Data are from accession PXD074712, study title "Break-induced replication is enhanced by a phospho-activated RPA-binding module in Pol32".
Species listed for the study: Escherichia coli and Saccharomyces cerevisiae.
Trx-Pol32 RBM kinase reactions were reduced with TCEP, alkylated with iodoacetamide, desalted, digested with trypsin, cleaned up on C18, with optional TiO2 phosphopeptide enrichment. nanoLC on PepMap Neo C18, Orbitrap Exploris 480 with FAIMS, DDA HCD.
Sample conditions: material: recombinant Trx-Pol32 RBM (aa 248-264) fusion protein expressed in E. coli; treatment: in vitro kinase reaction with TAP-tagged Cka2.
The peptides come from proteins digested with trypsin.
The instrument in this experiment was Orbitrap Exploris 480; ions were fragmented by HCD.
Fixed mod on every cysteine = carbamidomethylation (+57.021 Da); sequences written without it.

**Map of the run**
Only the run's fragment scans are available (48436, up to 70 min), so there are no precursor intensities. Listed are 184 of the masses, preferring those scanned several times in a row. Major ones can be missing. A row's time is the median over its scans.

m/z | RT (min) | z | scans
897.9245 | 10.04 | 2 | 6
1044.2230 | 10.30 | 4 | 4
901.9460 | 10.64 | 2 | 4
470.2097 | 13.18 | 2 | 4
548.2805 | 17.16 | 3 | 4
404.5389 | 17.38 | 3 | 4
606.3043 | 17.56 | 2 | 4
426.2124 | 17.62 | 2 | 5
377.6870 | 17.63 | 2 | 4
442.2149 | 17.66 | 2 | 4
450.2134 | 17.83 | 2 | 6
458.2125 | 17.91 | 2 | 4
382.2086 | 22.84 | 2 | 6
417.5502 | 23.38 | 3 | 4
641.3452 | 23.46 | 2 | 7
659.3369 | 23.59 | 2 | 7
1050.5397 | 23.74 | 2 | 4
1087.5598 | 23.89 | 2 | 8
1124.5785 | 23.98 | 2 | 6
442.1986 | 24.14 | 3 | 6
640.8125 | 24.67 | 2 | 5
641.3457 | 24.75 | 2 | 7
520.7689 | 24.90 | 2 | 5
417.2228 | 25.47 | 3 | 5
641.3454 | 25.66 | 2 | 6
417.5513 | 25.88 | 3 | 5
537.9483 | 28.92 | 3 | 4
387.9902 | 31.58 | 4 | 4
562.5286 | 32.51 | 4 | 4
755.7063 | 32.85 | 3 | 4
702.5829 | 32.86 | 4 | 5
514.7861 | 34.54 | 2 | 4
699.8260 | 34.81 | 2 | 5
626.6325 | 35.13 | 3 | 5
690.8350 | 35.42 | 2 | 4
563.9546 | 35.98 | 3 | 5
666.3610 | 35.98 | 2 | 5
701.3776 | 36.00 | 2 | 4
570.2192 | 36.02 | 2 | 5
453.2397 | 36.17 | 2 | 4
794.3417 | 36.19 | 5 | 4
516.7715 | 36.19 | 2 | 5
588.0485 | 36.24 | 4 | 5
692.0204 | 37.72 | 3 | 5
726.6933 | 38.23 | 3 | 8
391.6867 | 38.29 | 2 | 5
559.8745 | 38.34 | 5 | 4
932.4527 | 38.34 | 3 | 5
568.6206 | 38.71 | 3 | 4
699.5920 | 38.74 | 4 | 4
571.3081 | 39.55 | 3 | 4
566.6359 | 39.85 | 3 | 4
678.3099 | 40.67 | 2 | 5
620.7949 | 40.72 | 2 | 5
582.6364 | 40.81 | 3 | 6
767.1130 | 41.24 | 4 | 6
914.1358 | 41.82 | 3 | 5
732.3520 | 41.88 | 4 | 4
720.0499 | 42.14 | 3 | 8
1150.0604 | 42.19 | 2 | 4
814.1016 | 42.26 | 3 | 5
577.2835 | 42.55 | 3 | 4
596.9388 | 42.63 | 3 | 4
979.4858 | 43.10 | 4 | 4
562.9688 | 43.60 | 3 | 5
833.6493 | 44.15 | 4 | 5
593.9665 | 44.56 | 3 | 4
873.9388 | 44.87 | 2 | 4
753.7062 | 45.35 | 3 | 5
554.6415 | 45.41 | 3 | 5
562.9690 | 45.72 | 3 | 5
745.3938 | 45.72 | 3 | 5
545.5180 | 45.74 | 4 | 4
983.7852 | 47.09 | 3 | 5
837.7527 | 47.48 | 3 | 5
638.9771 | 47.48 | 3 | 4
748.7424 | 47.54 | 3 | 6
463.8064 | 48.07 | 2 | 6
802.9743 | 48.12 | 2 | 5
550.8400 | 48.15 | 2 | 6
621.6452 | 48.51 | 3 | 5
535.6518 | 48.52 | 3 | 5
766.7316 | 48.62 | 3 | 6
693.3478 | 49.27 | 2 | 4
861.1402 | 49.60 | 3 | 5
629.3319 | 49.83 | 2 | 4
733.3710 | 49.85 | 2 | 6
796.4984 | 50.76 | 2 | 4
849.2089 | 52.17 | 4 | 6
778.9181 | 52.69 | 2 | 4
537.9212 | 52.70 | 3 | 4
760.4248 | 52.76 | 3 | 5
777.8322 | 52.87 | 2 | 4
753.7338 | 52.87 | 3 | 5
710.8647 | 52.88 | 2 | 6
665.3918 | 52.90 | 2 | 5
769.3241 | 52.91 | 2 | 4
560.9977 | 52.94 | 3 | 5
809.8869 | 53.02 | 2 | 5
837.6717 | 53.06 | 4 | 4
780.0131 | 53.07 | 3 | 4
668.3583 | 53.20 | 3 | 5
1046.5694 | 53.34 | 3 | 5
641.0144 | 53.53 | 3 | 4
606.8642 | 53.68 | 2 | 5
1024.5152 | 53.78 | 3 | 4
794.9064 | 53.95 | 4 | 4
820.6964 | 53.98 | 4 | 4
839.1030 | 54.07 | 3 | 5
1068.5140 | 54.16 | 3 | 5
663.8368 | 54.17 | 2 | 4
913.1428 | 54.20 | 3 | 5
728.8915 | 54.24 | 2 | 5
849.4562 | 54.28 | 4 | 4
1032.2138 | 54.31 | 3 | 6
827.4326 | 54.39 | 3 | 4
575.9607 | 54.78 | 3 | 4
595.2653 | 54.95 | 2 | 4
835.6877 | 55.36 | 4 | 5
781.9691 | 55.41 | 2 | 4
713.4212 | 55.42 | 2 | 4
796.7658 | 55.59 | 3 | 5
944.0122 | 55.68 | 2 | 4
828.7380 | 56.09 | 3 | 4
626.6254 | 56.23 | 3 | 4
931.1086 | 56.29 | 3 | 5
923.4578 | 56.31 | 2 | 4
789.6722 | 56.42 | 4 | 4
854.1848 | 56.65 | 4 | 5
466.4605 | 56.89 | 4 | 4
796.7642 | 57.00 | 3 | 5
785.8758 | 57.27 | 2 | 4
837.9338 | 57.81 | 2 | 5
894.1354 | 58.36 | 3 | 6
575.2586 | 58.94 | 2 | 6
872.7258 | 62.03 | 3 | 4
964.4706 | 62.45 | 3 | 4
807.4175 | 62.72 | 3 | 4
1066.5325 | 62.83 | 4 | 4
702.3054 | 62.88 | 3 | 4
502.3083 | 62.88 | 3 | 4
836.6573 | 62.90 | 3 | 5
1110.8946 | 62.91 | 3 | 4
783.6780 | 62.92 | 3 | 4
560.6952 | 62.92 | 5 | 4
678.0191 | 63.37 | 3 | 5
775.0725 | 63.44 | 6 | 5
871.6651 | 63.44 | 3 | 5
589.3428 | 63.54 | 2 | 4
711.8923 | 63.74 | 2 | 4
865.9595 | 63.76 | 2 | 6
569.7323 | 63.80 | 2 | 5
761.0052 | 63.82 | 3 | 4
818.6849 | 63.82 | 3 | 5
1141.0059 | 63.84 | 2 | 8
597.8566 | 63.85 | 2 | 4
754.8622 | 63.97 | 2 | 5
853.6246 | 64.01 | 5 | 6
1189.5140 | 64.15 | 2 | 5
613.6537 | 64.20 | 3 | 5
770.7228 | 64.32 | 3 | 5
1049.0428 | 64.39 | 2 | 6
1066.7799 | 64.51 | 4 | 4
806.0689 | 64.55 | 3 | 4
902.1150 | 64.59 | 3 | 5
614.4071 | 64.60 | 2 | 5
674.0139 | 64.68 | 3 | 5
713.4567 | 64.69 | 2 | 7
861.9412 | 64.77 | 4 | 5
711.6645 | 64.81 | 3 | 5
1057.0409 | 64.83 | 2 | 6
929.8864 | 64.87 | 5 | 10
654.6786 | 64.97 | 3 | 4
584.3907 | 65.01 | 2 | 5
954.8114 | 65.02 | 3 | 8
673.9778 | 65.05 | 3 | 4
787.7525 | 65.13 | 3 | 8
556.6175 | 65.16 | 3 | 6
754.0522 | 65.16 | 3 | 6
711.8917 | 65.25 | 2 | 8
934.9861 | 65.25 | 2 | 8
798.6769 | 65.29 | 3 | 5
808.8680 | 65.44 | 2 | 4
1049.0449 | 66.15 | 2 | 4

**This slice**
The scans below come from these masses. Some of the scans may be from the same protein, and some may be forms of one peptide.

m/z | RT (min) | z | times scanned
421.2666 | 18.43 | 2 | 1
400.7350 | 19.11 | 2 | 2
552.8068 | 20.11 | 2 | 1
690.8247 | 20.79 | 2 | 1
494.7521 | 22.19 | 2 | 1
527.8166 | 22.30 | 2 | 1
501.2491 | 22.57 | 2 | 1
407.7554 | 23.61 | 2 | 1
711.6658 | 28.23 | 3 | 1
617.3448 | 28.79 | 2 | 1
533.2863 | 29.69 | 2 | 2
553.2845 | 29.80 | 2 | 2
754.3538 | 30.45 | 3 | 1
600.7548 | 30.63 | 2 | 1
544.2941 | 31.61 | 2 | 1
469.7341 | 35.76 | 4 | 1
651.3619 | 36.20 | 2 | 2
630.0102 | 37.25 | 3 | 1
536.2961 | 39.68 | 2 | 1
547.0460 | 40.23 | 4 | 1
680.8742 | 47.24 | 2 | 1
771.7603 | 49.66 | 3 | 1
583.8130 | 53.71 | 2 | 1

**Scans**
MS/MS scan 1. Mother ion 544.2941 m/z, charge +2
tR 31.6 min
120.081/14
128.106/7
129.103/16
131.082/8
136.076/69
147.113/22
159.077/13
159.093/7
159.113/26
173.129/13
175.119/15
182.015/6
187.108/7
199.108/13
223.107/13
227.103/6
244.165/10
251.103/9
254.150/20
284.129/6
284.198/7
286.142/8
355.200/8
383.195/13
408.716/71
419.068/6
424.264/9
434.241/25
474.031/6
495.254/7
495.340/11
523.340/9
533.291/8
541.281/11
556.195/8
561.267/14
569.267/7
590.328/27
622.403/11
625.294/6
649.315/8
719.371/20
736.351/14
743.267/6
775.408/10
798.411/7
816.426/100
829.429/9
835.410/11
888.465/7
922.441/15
Assignments:
147.113,y1 +K
434.241,y3 +WT
590.328,y5 +GV
719.371,y6 +E
816.426,y7 +P
408.716,y7²⁺
159.077,b2 +AS
129.103,y1-H2O
798.411,y7-H2O
254.150,b3-H2O
131.082,a2
244.165,a3
199.108,internal PE-CO
227.103,internal PE
286.142,internal EGV
383.195,internal PEGV
159.093,imm. W
Interpretation: ASIPEGVWTK
Confidence: 0.90
Other contenders: nothing close

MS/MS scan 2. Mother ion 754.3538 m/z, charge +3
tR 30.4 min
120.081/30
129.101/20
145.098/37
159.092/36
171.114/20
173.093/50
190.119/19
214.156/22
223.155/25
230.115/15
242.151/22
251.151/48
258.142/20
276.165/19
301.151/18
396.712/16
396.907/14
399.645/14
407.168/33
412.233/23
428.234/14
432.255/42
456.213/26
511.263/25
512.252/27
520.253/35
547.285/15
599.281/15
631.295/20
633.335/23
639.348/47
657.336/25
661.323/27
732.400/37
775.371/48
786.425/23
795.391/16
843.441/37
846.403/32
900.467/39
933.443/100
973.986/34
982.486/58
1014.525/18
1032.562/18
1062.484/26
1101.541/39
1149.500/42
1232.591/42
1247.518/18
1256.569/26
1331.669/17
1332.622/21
Assignments:
276.165,y2 +TR
432.255,y4 +GV
547.285,y5 +D
661.323,y6 +N
775.371,y7 +N
846.403,y8 +A
933.443,y9 +S
1062.484,y10 +E
1149.500,y11 +S
242.151,b2 +QL
428.234,b3 +W
657.336,b5 +TQ
511.263,b4-H2O
512.252,b4-NH3
214.156,a2
456.213,internal QPTE
159.092,imm. W
Interpretation: QLWTQPTEQSESANNDGVTR
Confidence: 0.99
Other contenders: nothing close

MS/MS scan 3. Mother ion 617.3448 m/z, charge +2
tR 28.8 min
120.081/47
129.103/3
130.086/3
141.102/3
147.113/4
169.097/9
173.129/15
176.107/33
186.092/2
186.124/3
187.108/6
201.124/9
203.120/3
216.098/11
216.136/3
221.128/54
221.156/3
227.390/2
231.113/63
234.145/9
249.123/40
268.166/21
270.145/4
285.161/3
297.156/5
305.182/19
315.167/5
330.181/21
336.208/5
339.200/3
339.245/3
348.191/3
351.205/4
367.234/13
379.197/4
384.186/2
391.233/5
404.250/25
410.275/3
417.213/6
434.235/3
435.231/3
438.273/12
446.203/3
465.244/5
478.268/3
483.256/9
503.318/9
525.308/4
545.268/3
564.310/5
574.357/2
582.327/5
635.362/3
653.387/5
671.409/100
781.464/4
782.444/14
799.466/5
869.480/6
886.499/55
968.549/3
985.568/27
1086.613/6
Assignments:
147.113,y1 +K
234.145,y2 +S
305.182,y3 +A
404.250,y4 +V
503.318,y5 +V
574.357,y6 +A
671.409,y7 +P
336.208,y7²⁺
799.466,y8 +Q
886.499,y9 +S
985.568,y10 +V
1086.613,y11 +T
249.123,b2 +FT
348.191,b3 +V
129.103,y1-H2O
130.086,y1-NH3
216.136,y2-H2O
782.444,y8-NH3
391.233,y8-H2O²⁺
869.480,y9-NH3
968.549,y10-NH3
231.113,b2-H2O
330.181,b3-H2O
417.213,b4-H2O
545.268,b5-H2O
221.128,a2
141.102,internal PA-CO
169.097,internal PA
173.129,internal TV-CO
187.108,internal VS
201.124,internal TV
216.098,internal SQ
268.166,internal PAV
297.156,internal QPA
315.167,internal VSQ
367.234,internal PAVV
384.186,internal SQPA
438.273,internal PAVVA
120.081,imm. F
Interpretation: FTVSQPAVVASK
Confidence: 0.99
Other contenders: nothing close

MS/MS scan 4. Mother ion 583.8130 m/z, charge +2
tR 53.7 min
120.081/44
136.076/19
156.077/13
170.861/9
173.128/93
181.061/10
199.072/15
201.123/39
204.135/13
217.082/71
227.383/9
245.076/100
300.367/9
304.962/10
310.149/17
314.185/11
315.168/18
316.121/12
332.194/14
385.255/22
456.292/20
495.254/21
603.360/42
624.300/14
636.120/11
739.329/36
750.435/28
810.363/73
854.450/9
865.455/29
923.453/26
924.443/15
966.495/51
Assignments:
385.255,y3 +PLR
456.292,y4 +A
603.360,y5 +F
750.435,y6 +F
865.455,y7 +D
966.495,y8 +T
201.123,b2 +SL
173.128,a2
120.081,imm. F
Interpretation: SLTDFFAPLR
Confidence: 0.99
Other contenders: nothing close

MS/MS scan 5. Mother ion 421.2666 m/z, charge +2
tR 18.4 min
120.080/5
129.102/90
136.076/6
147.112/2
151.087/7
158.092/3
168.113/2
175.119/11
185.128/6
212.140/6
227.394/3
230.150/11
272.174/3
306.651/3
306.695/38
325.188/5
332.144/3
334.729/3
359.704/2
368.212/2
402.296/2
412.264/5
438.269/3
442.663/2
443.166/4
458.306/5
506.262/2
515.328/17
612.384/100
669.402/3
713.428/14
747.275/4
Assignments:
147.112,y1 +K
412.264,y3 +HK
612.384,y5 +IS
306.695,y5²⁺
713.428,y6 +T
230.150,b2 +KT
129.102,y1-H2O
212.140,b2-H2O
Interpretation: KTISHKK
Confidence: 0.90
Other contenders: nothing close

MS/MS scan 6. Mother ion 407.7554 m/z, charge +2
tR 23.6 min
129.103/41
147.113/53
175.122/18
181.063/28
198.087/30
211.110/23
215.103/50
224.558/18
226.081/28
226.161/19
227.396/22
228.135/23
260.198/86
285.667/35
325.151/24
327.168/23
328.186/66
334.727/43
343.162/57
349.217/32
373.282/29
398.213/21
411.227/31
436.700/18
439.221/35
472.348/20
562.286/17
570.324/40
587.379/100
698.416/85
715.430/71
Assignments:
147.113,y1 +K
260.198,y2 +L
373.282,y3 +I
472.348,y4 +V
587.379,y5 +D
715.430,y6 +Q
228.135,b2 +VQ
343.162,b3 +D
129.103,y1-H2O
698.416,y6-NH3
349.217,y6-H2O²⁺
211.110,b2-NH3
325.151,b3-H2O
215.103,internal DV
328.186,internal DVI
Interpretation: VQDVILK
Confidence: 0.99
Other contenders: nothing close

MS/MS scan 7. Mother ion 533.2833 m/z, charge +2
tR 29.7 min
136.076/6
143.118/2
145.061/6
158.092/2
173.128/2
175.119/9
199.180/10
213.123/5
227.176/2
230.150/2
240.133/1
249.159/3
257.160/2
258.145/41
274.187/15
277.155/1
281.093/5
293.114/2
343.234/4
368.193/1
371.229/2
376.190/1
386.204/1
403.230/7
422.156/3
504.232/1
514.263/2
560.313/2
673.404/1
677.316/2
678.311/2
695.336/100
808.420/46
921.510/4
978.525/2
Assignments:
175.119,y1 +R
274.187,y2 +V
403.230,y3 +E
695.336,y5 +YE
808.420,y6 +I
921.510,y7 +L
978.525,y8 +G
145.061,b2 +SG
258.145,b3 +L
371.229,b4 +I
158.092,y1-NH3
257.160,y2-NH3
386.204,y3-NH3
514.263,y4-H2O
678.311,y5-NH3
240.133,b3-H2O
230.150,a3
343.234,a4
199.180,internal LI-CO
227.176,internal LI
249.159,internal IY-CO
277.155,internal IY
293.114,internal YE
422.156,internal YEE
136.076,imm. Y
Interpretation: SGLIYEEVR
Confidence: 0.99
Other contenders: nothing close

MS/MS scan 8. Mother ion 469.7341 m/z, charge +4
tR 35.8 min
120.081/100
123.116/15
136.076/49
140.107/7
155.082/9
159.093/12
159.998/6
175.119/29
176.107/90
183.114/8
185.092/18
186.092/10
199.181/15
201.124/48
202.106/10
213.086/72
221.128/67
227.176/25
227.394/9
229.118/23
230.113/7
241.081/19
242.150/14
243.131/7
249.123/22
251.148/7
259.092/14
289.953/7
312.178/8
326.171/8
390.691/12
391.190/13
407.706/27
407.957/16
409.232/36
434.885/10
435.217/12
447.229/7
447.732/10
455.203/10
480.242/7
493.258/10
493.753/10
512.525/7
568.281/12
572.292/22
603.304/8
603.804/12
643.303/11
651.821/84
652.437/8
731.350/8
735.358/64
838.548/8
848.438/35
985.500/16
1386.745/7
Assignments:
175.119,y1 +R
312.178,y2 +H
409.232,y3 +P
572.292,y4 +Y
735.358,y5 +Y
848.438,y6 +L
985.500,y7 +H
493.258,y7²⁺
603.304,y9²⁺ +GY
651.821,y10²⁺ +P
434.885,y10³⁺
407.706,y13⁴⁺ +PDL
249.123,b2 +FT
643.303,y10-NH3²⁺
221.128,a2
155.082,internal PG
185.092,internal PD-CO
201.124,internal DL-CO
213.086,internal PD
229.118,internal DL
251.148,internal HL
326.171,internal PDL
455.203,internal PGYH
480.242,internal PDLPG
731.350,internal PGYHLY
120.081,imm. F
136.076,imm. Y
407.957,y13⁴⁺+i
435.217,y10³⁺+i
603.804,y9²⁺+i
Interpretation: FTPDLPGYHLYYPHR
Confidence: 0.99
Other contenders: nothing close

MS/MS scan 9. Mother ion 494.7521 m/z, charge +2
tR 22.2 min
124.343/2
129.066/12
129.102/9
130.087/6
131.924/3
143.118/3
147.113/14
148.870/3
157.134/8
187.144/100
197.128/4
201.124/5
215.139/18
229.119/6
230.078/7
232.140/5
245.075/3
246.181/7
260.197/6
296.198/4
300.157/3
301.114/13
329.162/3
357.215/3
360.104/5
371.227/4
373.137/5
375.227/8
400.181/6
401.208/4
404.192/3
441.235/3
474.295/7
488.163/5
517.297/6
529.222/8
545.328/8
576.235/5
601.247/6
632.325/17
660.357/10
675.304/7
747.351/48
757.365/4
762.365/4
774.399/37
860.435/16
Assignments:
147.113,y1 +K
260.197,y2 +L
517.297,y4 +EQ
632.325,y5 +D
747.351,y6 +D
860.435,y7 +L
129.066,b2 +GA
601.247,b6
129.102,y1-H2O
130.087,y1-NH3
371.227,y3-NH3
300.157,internal ALD
360.104,internal DDE
373.137,internal DEQ
488.163,internal DDEQ
Interpretation: GALDDEQLK
Confidence: 0.99
Other contenders: nothing close
Another precursor seems to contribute: TLNDAVEVK (2+), giving b2 215.139, y2 246.181, y3 375.227, y4 474.295, y5 545.328, y6 660.357, y7 774.399

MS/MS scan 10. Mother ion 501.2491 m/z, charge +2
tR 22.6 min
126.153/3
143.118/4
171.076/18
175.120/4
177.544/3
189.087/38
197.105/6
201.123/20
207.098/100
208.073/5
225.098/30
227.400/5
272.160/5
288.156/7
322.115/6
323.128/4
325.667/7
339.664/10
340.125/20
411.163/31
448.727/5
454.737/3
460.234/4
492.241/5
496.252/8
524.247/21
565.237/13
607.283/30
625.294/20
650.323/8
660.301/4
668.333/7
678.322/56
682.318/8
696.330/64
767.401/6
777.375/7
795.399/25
Assignments:
207.098,y2 +TS
225.098,b2 +SH
340.125,b3 +D
411.163,b4 +A
524.247,b5 +L
625.294,b6 +T
696.330,b7 +A
795.399,b8 +V
448.727,b9²⁺ +T
189.087,y2-H2O
288.156,y3-H2O
322.115,b3-H2O
607.283,b6-H2O
678.322,b7-H2O
339.664,b7-H2O²⁺
197.105,a2
496.252,a5
668.333,a7
767.401,a8
492.241,precursor-H2O²⁺
201.123,internal VT
272.160,internal TAV
Interpretation: SHDALTAVTS
Confidence: 0.99
Other contenders: nothing close

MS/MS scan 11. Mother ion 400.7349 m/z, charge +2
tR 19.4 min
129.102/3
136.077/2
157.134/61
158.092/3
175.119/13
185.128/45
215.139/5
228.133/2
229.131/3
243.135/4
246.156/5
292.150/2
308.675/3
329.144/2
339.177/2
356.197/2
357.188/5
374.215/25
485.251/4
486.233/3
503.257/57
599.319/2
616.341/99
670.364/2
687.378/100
Assignments:
175.119,y1 +R
246.156,y2 +A
374.215,y3 +Q
503.257,y4 +E
616.341,y5 +I
308.675,y5²⁺
687.378,y6 +A
185.128,b2 +IA
158.092,y1-NH3
229.131,y2-NH3
357.188,y3-NH3
485.251,y4-H2O
486.233,y4-NH3
599.319,y5-NH3
157.134,a2
215.139,internal IE-CO
243.135,internal IE
329.144,internal EQA
Interpretation: IAIEQAR
Confidence: 0.60
Other contenders: LALEQAR [0.35]

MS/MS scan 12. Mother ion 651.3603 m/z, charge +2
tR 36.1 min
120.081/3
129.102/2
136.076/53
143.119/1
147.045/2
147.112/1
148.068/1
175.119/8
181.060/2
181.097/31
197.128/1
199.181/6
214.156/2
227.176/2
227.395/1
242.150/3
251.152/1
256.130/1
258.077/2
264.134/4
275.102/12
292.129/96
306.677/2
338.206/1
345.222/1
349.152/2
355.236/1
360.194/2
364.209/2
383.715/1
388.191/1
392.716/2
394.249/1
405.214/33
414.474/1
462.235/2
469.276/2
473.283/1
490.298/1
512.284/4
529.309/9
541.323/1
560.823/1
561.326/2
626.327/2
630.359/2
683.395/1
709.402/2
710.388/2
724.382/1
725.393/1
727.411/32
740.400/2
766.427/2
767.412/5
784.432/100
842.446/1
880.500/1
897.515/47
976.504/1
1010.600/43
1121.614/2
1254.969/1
Assignments:
175.119,y1 +R
345.222,y3 +GL
529.309,y5 +PS
630.359,y6 +T
727.411,y7 +P
364.209,y7²⁺
784.432,y8 +G
392.716,y8²⁺
897.515,y9 +I
1010.600,y10 +L
292.129,b2 +YQ
405.214,b3 +L
512.284,y5-NH3
306.677,y6-H2O²⁺
709.402,y7-H2O
710.388,y7-NH3
766.427,y8-H2O
767.412,y8-NH3
383.715,y8-H2O²⁺
560.823,y11-H2O²⁺
275.102,b2-NH3
388.191,b3-NH3
264.134,a2
199.181,internal LI-CO
214.156,internal QL-CO
227.176,internal LI
242.150,internal QL
256.130,internal GPT
355.236,internal QLI
136.076,imm. Y
561.326,y11-H2O²⁺+i
Interpretation: YQLIGPTPSGLR
Confidence: 0.90
Other contenders: nothing close

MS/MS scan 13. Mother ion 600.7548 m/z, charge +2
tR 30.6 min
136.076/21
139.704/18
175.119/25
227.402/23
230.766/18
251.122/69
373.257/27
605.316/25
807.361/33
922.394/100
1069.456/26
Assignments:
175.119,y1 +R
605.316,y5
807.361,y7 +SD
922.394,y8 +D
1069.456,y9 +F
251.122,a2
Interpretation: MFDSDEAMVR
Confidence: 0.99
Other contenders: nothing close

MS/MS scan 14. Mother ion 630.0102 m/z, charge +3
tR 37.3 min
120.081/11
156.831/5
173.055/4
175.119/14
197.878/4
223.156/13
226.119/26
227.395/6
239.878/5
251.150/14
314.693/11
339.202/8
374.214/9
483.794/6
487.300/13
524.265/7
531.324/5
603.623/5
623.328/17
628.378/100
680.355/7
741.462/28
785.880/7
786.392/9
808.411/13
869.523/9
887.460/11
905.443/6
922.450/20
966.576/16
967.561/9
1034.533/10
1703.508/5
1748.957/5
Assignments:
175.119,y1 +R
531.324,y5
628.378,y6 +P
314.693,y6²⁺
741.462,y7 +L
869.523,y8 +Q
966.576,y9 +P
483.794,y9²⁺
251.150,b2 +HL
524.265,b4 +SW
623.328,b5 +V
680.355,b6 +G
808.411,b7 +Q
922.450,b8 +N
223.156,a2
226.119,internal PQ
339.202,internal PQL
Interpretation: HLSWVGQNPQLPAATLR
Confidence: 0.99
Other contenders: nothing close
Another precursor seems to contribute: GDM(ox)GDVQHFADDVIAQR (3+), giving b2 173.055, y3 374.214, y4 487.300, y8 887.460, y9 1034.533

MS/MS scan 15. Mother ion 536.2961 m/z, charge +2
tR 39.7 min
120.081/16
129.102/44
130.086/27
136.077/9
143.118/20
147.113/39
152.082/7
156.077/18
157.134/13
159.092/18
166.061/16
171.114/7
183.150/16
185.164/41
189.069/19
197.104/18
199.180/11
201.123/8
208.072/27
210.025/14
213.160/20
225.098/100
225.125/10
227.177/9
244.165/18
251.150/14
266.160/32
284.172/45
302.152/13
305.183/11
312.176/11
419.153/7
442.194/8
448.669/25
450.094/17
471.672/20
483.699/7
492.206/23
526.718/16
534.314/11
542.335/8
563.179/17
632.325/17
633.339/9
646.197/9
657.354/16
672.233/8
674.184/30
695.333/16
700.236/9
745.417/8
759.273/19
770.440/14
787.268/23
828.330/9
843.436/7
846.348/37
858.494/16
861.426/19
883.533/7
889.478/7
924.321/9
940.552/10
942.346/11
Assignments:
147.113,y1 +K
244.165,y2 +P
542.335,y5 +IGQ
657.354,y6 +D
770.440,y7 +L
883.533,y8 +L
940.552,y9 +G
189.069,b2 +MG
302.152,b3 +L
129.102,y1-H2O
130.086,y1-NH3
Interpretation: MGLLDIGQPK
Confidence: 0.90
Other contenders: nothing close

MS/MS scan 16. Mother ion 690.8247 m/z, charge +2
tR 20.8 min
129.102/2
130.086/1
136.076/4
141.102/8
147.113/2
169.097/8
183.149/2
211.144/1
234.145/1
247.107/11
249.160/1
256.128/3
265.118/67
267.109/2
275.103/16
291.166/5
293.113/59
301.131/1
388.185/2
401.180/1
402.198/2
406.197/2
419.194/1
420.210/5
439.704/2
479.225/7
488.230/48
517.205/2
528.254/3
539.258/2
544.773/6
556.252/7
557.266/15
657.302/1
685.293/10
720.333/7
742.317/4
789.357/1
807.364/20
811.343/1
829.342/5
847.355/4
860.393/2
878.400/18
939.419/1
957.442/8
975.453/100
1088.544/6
Assignments:
147.113,y1 +K
234.145,y2 +S
291.166,y3 +G
420.210,y4 +E
557.266,y5 +H
720.333,y6 +Y
807.364,y7 +S
878.400,y8 +A
439.704,y8²⁺
975.453,y9 +P
488.230,y9²⁺
1088.544,y10 +L
544.773,y10²⁺
293.113,b2 +EY
406.197,b3 +L
129.102,y1-H2O
130.086,y1-NH3
402.198,y4-H2O
539.258,y5-H2O
789.357,y7-H2O
860.393,y8-H2O
957.442,y9-H2O
479.225,y9-H2O²⁺
275.103,b2-H2O
388.185,b3-H2O
265.118,a2
141.102,internal PA-CO
169.097,internal PA
183.149,internal LP-CO
211.144,internal LP
256.128,internal PAS
267.109,internal HE
301.131,internal YH
419.194,internal PASY
517.205,internal SYHE
556.252,internal PASYH
685.293,internal PASYHE
136.076,imm. Y
Interpretation: EYLPASYHEGSK
Confidence: 0.99
Other contenders: nothing close

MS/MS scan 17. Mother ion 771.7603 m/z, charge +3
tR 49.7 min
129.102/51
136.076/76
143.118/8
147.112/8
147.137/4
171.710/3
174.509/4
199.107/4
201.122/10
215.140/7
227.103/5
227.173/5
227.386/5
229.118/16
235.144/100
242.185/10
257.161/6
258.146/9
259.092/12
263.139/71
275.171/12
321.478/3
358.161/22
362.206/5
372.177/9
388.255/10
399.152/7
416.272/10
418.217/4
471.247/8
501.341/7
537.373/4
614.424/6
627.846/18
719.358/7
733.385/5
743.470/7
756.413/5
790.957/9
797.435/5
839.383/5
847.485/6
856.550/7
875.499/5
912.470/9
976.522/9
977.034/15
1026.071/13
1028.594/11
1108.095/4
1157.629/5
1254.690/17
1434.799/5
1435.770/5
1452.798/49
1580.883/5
Assignments:
147.112,y1 +K
275.171,y2 +Q
388.255,y3 +L
501.341,y4 +L
614.424,y5 +I
743.470,y6 +E
856.550,y7 +L
1028.594,y9 +GD
1157.629,y10 +E
1254.690,y11 +P
627.846,y11²⁺
1452.798,y13 +PT
1580.883,y14 +K
790.957,y14²⁺
847.485,y15²⁺ +L
976.522,y17²⁺ +EE
1026.071,y18²⁺ +V
263.139,b2 +VY
362.206,b3 +V
733.385,b6 +EEL
129.102,y1-H2O
257.161,y2-H2O
258.146,y2-NH3
1434.799,y13-H2O
1435.770,y13-NH3
471.247,b8-NH3²⁺
235.144,a2
199.107,internal PT
201.122,internal VE-CO
227.103,internal PE
229.118,internal VE
242.185,internal LK
259.092,internal EE
358.161,internal VEE
372.177,internal EEL
399.152,internal PEGD
136.076,imm. Y
Interpretation: VYVEELKPTPEGDLEILLQK
Confidence: 0.99
Other contenders: nothing close

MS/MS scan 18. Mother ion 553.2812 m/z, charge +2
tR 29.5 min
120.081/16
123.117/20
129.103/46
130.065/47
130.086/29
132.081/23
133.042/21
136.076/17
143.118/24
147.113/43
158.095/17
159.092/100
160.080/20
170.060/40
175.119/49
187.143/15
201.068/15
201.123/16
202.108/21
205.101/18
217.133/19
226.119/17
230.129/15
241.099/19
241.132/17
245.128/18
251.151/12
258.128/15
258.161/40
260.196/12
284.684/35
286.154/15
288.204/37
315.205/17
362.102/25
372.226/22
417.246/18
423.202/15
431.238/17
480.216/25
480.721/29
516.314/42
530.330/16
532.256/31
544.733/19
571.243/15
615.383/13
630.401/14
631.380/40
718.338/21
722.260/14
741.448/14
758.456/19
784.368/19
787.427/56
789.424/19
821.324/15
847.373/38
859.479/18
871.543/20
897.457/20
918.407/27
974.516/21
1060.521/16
Assignments:
147.113,y1 +K
260.196,y2 +L
530.330,y5 +AQA
631.380,y6 +T
859.479,y8 +DL
974.516,y9 +D
362.102,b3 +MDD
129.103,y1-H2O
130.086,y1-NH3
Interpretation: MDDLTAQALK
Confidence: 0.90
Other contenders: nothing close
Another precursor seems to contribute: LHVHDENNECGIGDVVEIR (4+), giving y1 175.119, b2 251.151, y2 288.204, y3 417.246, y4 516.314, y5 615.383, y7 787.427

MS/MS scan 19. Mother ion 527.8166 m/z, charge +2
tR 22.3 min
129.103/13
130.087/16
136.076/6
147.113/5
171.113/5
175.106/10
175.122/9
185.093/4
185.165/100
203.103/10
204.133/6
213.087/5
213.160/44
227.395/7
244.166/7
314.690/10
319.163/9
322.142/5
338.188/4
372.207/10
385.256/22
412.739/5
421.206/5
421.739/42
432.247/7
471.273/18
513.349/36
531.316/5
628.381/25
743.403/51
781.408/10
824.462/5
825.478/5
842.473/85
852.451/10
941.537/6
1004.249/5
Assignments:
175.122,y1 +R
385.256,y3 +PL
513.349,y4 +K
628.381,y5 +D
314.690,y5²⁺
743.403,y6 +D
372.207,y6²⁺
842.473,y7 +V
421.739,y7²⁺
941.537,y8 +V
471.273,y8²⁺
213.160,b2 +LV
824.462,y7-H2O
412.739,y7-H2O²⁺
432.247,b8-NH3²⁺
185.165,a2
Interpretation: LVVDDKPLR
Confidence: 0.99
Other contenders: nothing close

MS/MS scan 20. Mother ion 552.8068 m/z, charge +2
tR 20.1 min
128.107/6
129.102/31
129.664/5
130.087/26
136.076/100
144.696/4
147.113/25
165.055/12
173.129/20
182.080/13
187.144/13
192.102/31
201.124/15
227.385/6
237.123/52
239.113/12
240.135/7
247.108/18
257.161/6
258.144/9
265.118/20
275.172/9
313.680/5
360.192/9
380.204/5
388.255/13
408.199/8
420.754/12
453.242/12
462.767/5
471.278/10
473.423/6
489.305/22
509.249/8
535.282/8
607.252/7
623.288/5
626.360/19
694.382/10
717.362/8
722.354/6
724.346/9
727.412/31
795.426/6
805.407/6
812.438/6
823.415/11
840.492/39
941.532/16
Assignments:
147.113,y1 +K
275.172,y2 +Q
388.255,y3 +L
489.305,y4 +T
626.360,y5 +H
313.680,y5²⁺
727.412,y6 +T
840.492,y7 +L
420.754,y7²⁺
941.532,y8 +T
471.278,y8²⁺
265.118,b2 +YT
717.362,b6
129.102,y1-H2O
130.087,y1-NH3
257.161,y2-H2O
258.144,y2-NH3
462.767,y8-NH3²⁺
247.108,b2-H2O
360.192,b3-H2O
812.438,b7-H2O
237.123,a2
239.113,internal TH
136.076,imm. Y
Interpretation: YTLTHTLQK
Confidence: 0.99
Other contenders: nothing close

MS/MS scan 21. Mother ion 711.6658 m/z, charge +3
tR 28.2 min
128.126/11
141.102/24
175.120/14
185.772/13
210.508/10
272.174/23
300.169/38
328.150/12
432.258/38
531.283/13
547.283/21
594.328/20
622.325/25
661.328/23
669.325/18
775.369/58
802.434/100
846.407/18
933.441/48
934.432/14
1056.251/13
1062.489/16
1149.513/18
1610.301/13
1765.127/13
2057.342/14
Against scan 2, the neutral mass is about 128.06 Da lighter. Shared peaks include that scan's y4, y5, y6, y7, y8, y9, y10 and y11. Moved by the same mass: scan 2's b3 to 300.169 (b2 here).
Assignments:
175.120,y1 +R
432.258,y4 +GVT
547.283,y5 +D
661.328,y6 +N
775.369,y7 +N
846.407,y8 +A
933.441,y9 +S
1062.489,y10 +E
1149.513,y11 +S
300.169,b2 +LW
272.174,a2
328.150,internal PTE
Interpretation: LWTQPTEQSESANNDGVTR
Confidence: 0.99
Other contenders: nothing close

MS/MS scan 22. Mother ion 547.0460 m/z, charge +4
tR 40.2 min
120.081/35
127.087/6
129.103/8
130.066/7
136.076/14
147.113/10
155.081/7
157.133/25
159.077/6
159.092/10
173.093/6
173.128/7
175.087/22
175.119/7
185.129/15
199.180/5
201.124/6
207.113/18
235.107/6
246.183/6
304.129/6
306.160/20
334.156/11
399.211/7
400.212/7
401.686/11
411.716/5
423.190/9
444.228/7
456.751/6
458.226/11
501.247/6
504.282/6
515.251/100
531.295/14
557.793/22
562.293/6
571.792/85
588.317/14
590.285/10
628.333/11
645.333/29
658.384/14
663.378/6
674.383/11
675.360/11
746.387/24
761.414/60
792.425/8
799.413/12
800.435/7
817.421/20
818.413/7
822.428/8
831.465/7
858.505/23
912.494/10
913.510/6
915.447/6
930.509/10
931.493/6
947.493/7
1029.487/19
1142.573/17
Assignments:
147.113,y1 +K
246.183,y2 +V
531.295,y5 +PGM
588.317,y6 +G
645.333,y7 +G
746.387,y8 +T
817.421,y9 +A
930.509,y10 +L
185.129,b2 +AL
590.285,b5 +MHH
401.686,b7²⁺ +PD
915.447,b8 +I
458.226,b8²⁺
1029.487,b9 +N
515.251,b9²⁺
1142.573,b10 +L
571.792,b10²⁺
628.333,b11²⁺ +I
129.103,y1-H2O
799.413,y9-H2O
400.212,y9-H2O²⁺
912.494,y10-H2O
456.751,y10-H2O²⁺
157.133,a2
562.293,a5
127.087,internal GP-CO
155.081,internal GP
159.077,internal TG
173.093,internal AT
Interpretation: ALMHHPDINLILATGGPGMVK
Confidence: 0.99
Other contenders: nothing close

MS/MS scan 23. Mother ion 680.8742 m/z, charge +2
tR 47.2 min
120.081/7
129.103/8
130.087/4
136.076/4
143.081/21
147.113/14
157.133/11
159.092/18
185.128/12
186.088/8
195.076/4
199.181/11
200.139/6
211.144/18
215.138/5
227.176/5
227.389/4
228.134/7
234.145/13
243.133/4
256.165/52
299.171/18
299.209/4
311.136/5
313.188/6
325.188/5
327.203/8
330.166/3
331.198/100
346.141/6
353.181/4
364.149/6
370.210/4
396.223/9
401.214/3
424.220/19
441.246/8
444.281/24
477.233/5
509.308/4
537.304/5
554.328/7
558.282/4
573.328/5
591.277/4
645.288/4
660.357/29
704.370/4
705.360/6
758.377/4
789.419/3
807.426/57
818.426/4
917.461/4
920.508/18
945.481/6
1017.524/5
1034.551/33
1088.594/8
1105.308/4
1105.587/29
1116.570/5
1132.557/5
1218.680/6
Assignments:
147.113,y1 +K
234.145,y2 +S
331.198,y3 +P
444.281,y4 +L
573.328,y5 +E
660.357,y6 +S
807.426,y7 +F
920.508,y8 +I
1034.551,y9 +N
1105.587,y10 +A
1218.680,y11 +L
143.081,b2 +AA
256.165,b3 +L
327.203,b4 +A
441.246,b5 +N
554.328,b6 +I
129.103,y1-H2O
130.087,y1-NH3
313.188,y3-H2O
789.419,y7-H2O
1017.524,y9-NH3
424.220,b5-NH3
537.304,b6-NH3
299.209,a4
157.133,internal AL-CO
185.128,internal AL
186.088,internal AN
200.139,internal NI-CO
211.144,internal LP
215.138,internal EL-CO
228.134,internal NI
243.133,internal EL
299.171,internal LAN
330.166,internal SEL
346.141,internal FSE-H2O
364.149,internal FSE
370.210,internal ALAN
477.233,internal IFSE
120.081,imm. F
Interpretation: AALANIFSELPSK
Confidence: 0.50
Other contenders: AALANLFSELPSK [0.50]

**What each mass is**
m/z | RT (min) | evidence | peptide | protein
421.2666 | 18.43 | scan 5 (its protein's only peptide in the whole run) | KTISHKK | RAV1 (rests on one peptide)
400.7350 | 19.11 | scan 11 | IAIEQAR (I or L uncertain) | clpB (or a close relative)
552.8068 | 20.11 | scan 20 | YTLTHTLQK | YLR407W
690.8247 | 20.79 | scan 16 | EYLPASYHEGSK | adhE
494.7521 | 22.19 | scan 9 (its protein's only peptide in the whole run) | GALDDEQLK | serA (rests on one peptide)
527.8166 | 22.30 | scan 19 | LVVDDKPLR | YLR407W
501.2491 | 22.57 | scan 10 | SHDALTAVTS | rpmF
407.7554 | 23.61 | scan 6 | VQDVILK | adhE
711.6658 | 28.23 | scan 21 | LWTQPTEQSESANNDGVTR | YLR407W
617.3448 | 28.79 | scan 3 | FTVSQPAVVASK | YLR407W
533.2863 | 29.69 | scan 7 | SGLIYEEVR | HHF1
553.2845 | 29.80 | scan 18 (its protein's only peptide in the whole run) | MDDLTAQALK | syd (rests on one peptide)
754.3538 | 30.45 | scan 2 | QLWTQPTEQSESANNDGVTR | YLR407W
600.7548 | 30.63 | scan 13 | MFDSDEAMVR | clpB
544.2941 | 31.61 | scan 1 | ASIPEGVWTK | accD
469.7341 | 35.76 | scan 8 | FTPDLPGYHLYYPHR | pgrR
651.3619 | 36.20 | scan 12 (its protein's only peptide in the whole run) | YQLIGPTPSGLR | flhE (rests on one peptide)
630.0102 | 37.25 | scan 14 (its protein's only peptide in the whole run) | HLSWVGQNPQLPAATLR | cydD (rests on one peptide)
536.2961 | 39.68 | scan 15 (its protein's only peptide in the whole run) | MGLLDIGQPK | curA (rests on one peptide)
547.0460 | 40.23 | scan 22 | ALMHHPDINLILATGGPGMVK | adhE
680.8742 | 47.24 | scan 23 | AALANIFSELPSK (I or L uncertain) | ygfZ
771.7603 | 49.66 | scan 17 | VYVEELKPTPEGDLEILLQK | LGB of Bos taurus, a contaminant
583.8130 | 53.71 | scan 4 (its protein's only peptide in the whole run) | SLTDFFAPLR | yicH (rests on one peptide)

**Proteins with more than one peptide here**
- Scans 2, 3, 19, 20 and 21: 5 peptides of Uncharacterized protein YLR407W (YLR407W, Q06070, Saccharomyces cerevisiae). These scans cover residues 15-23, 53-64, 152-171 and 190-198 of its 228 residues.
- Scans 6, 16 and 22: 3 peptides of Bifunctional aldehyde-alcohol dehydrogenase AdhE (adhE, P0A9Q8). These scans cover residues 180-200, 282-288 and 684-695 of its 891 residues.
- Scans 11 and 13: 2 peptides of Chaperone protein ClpB (clpB, P63285). These scans cover residues 484-490 and 622-631 of its 857 residues. 1 of the peptides could also come from a close relative.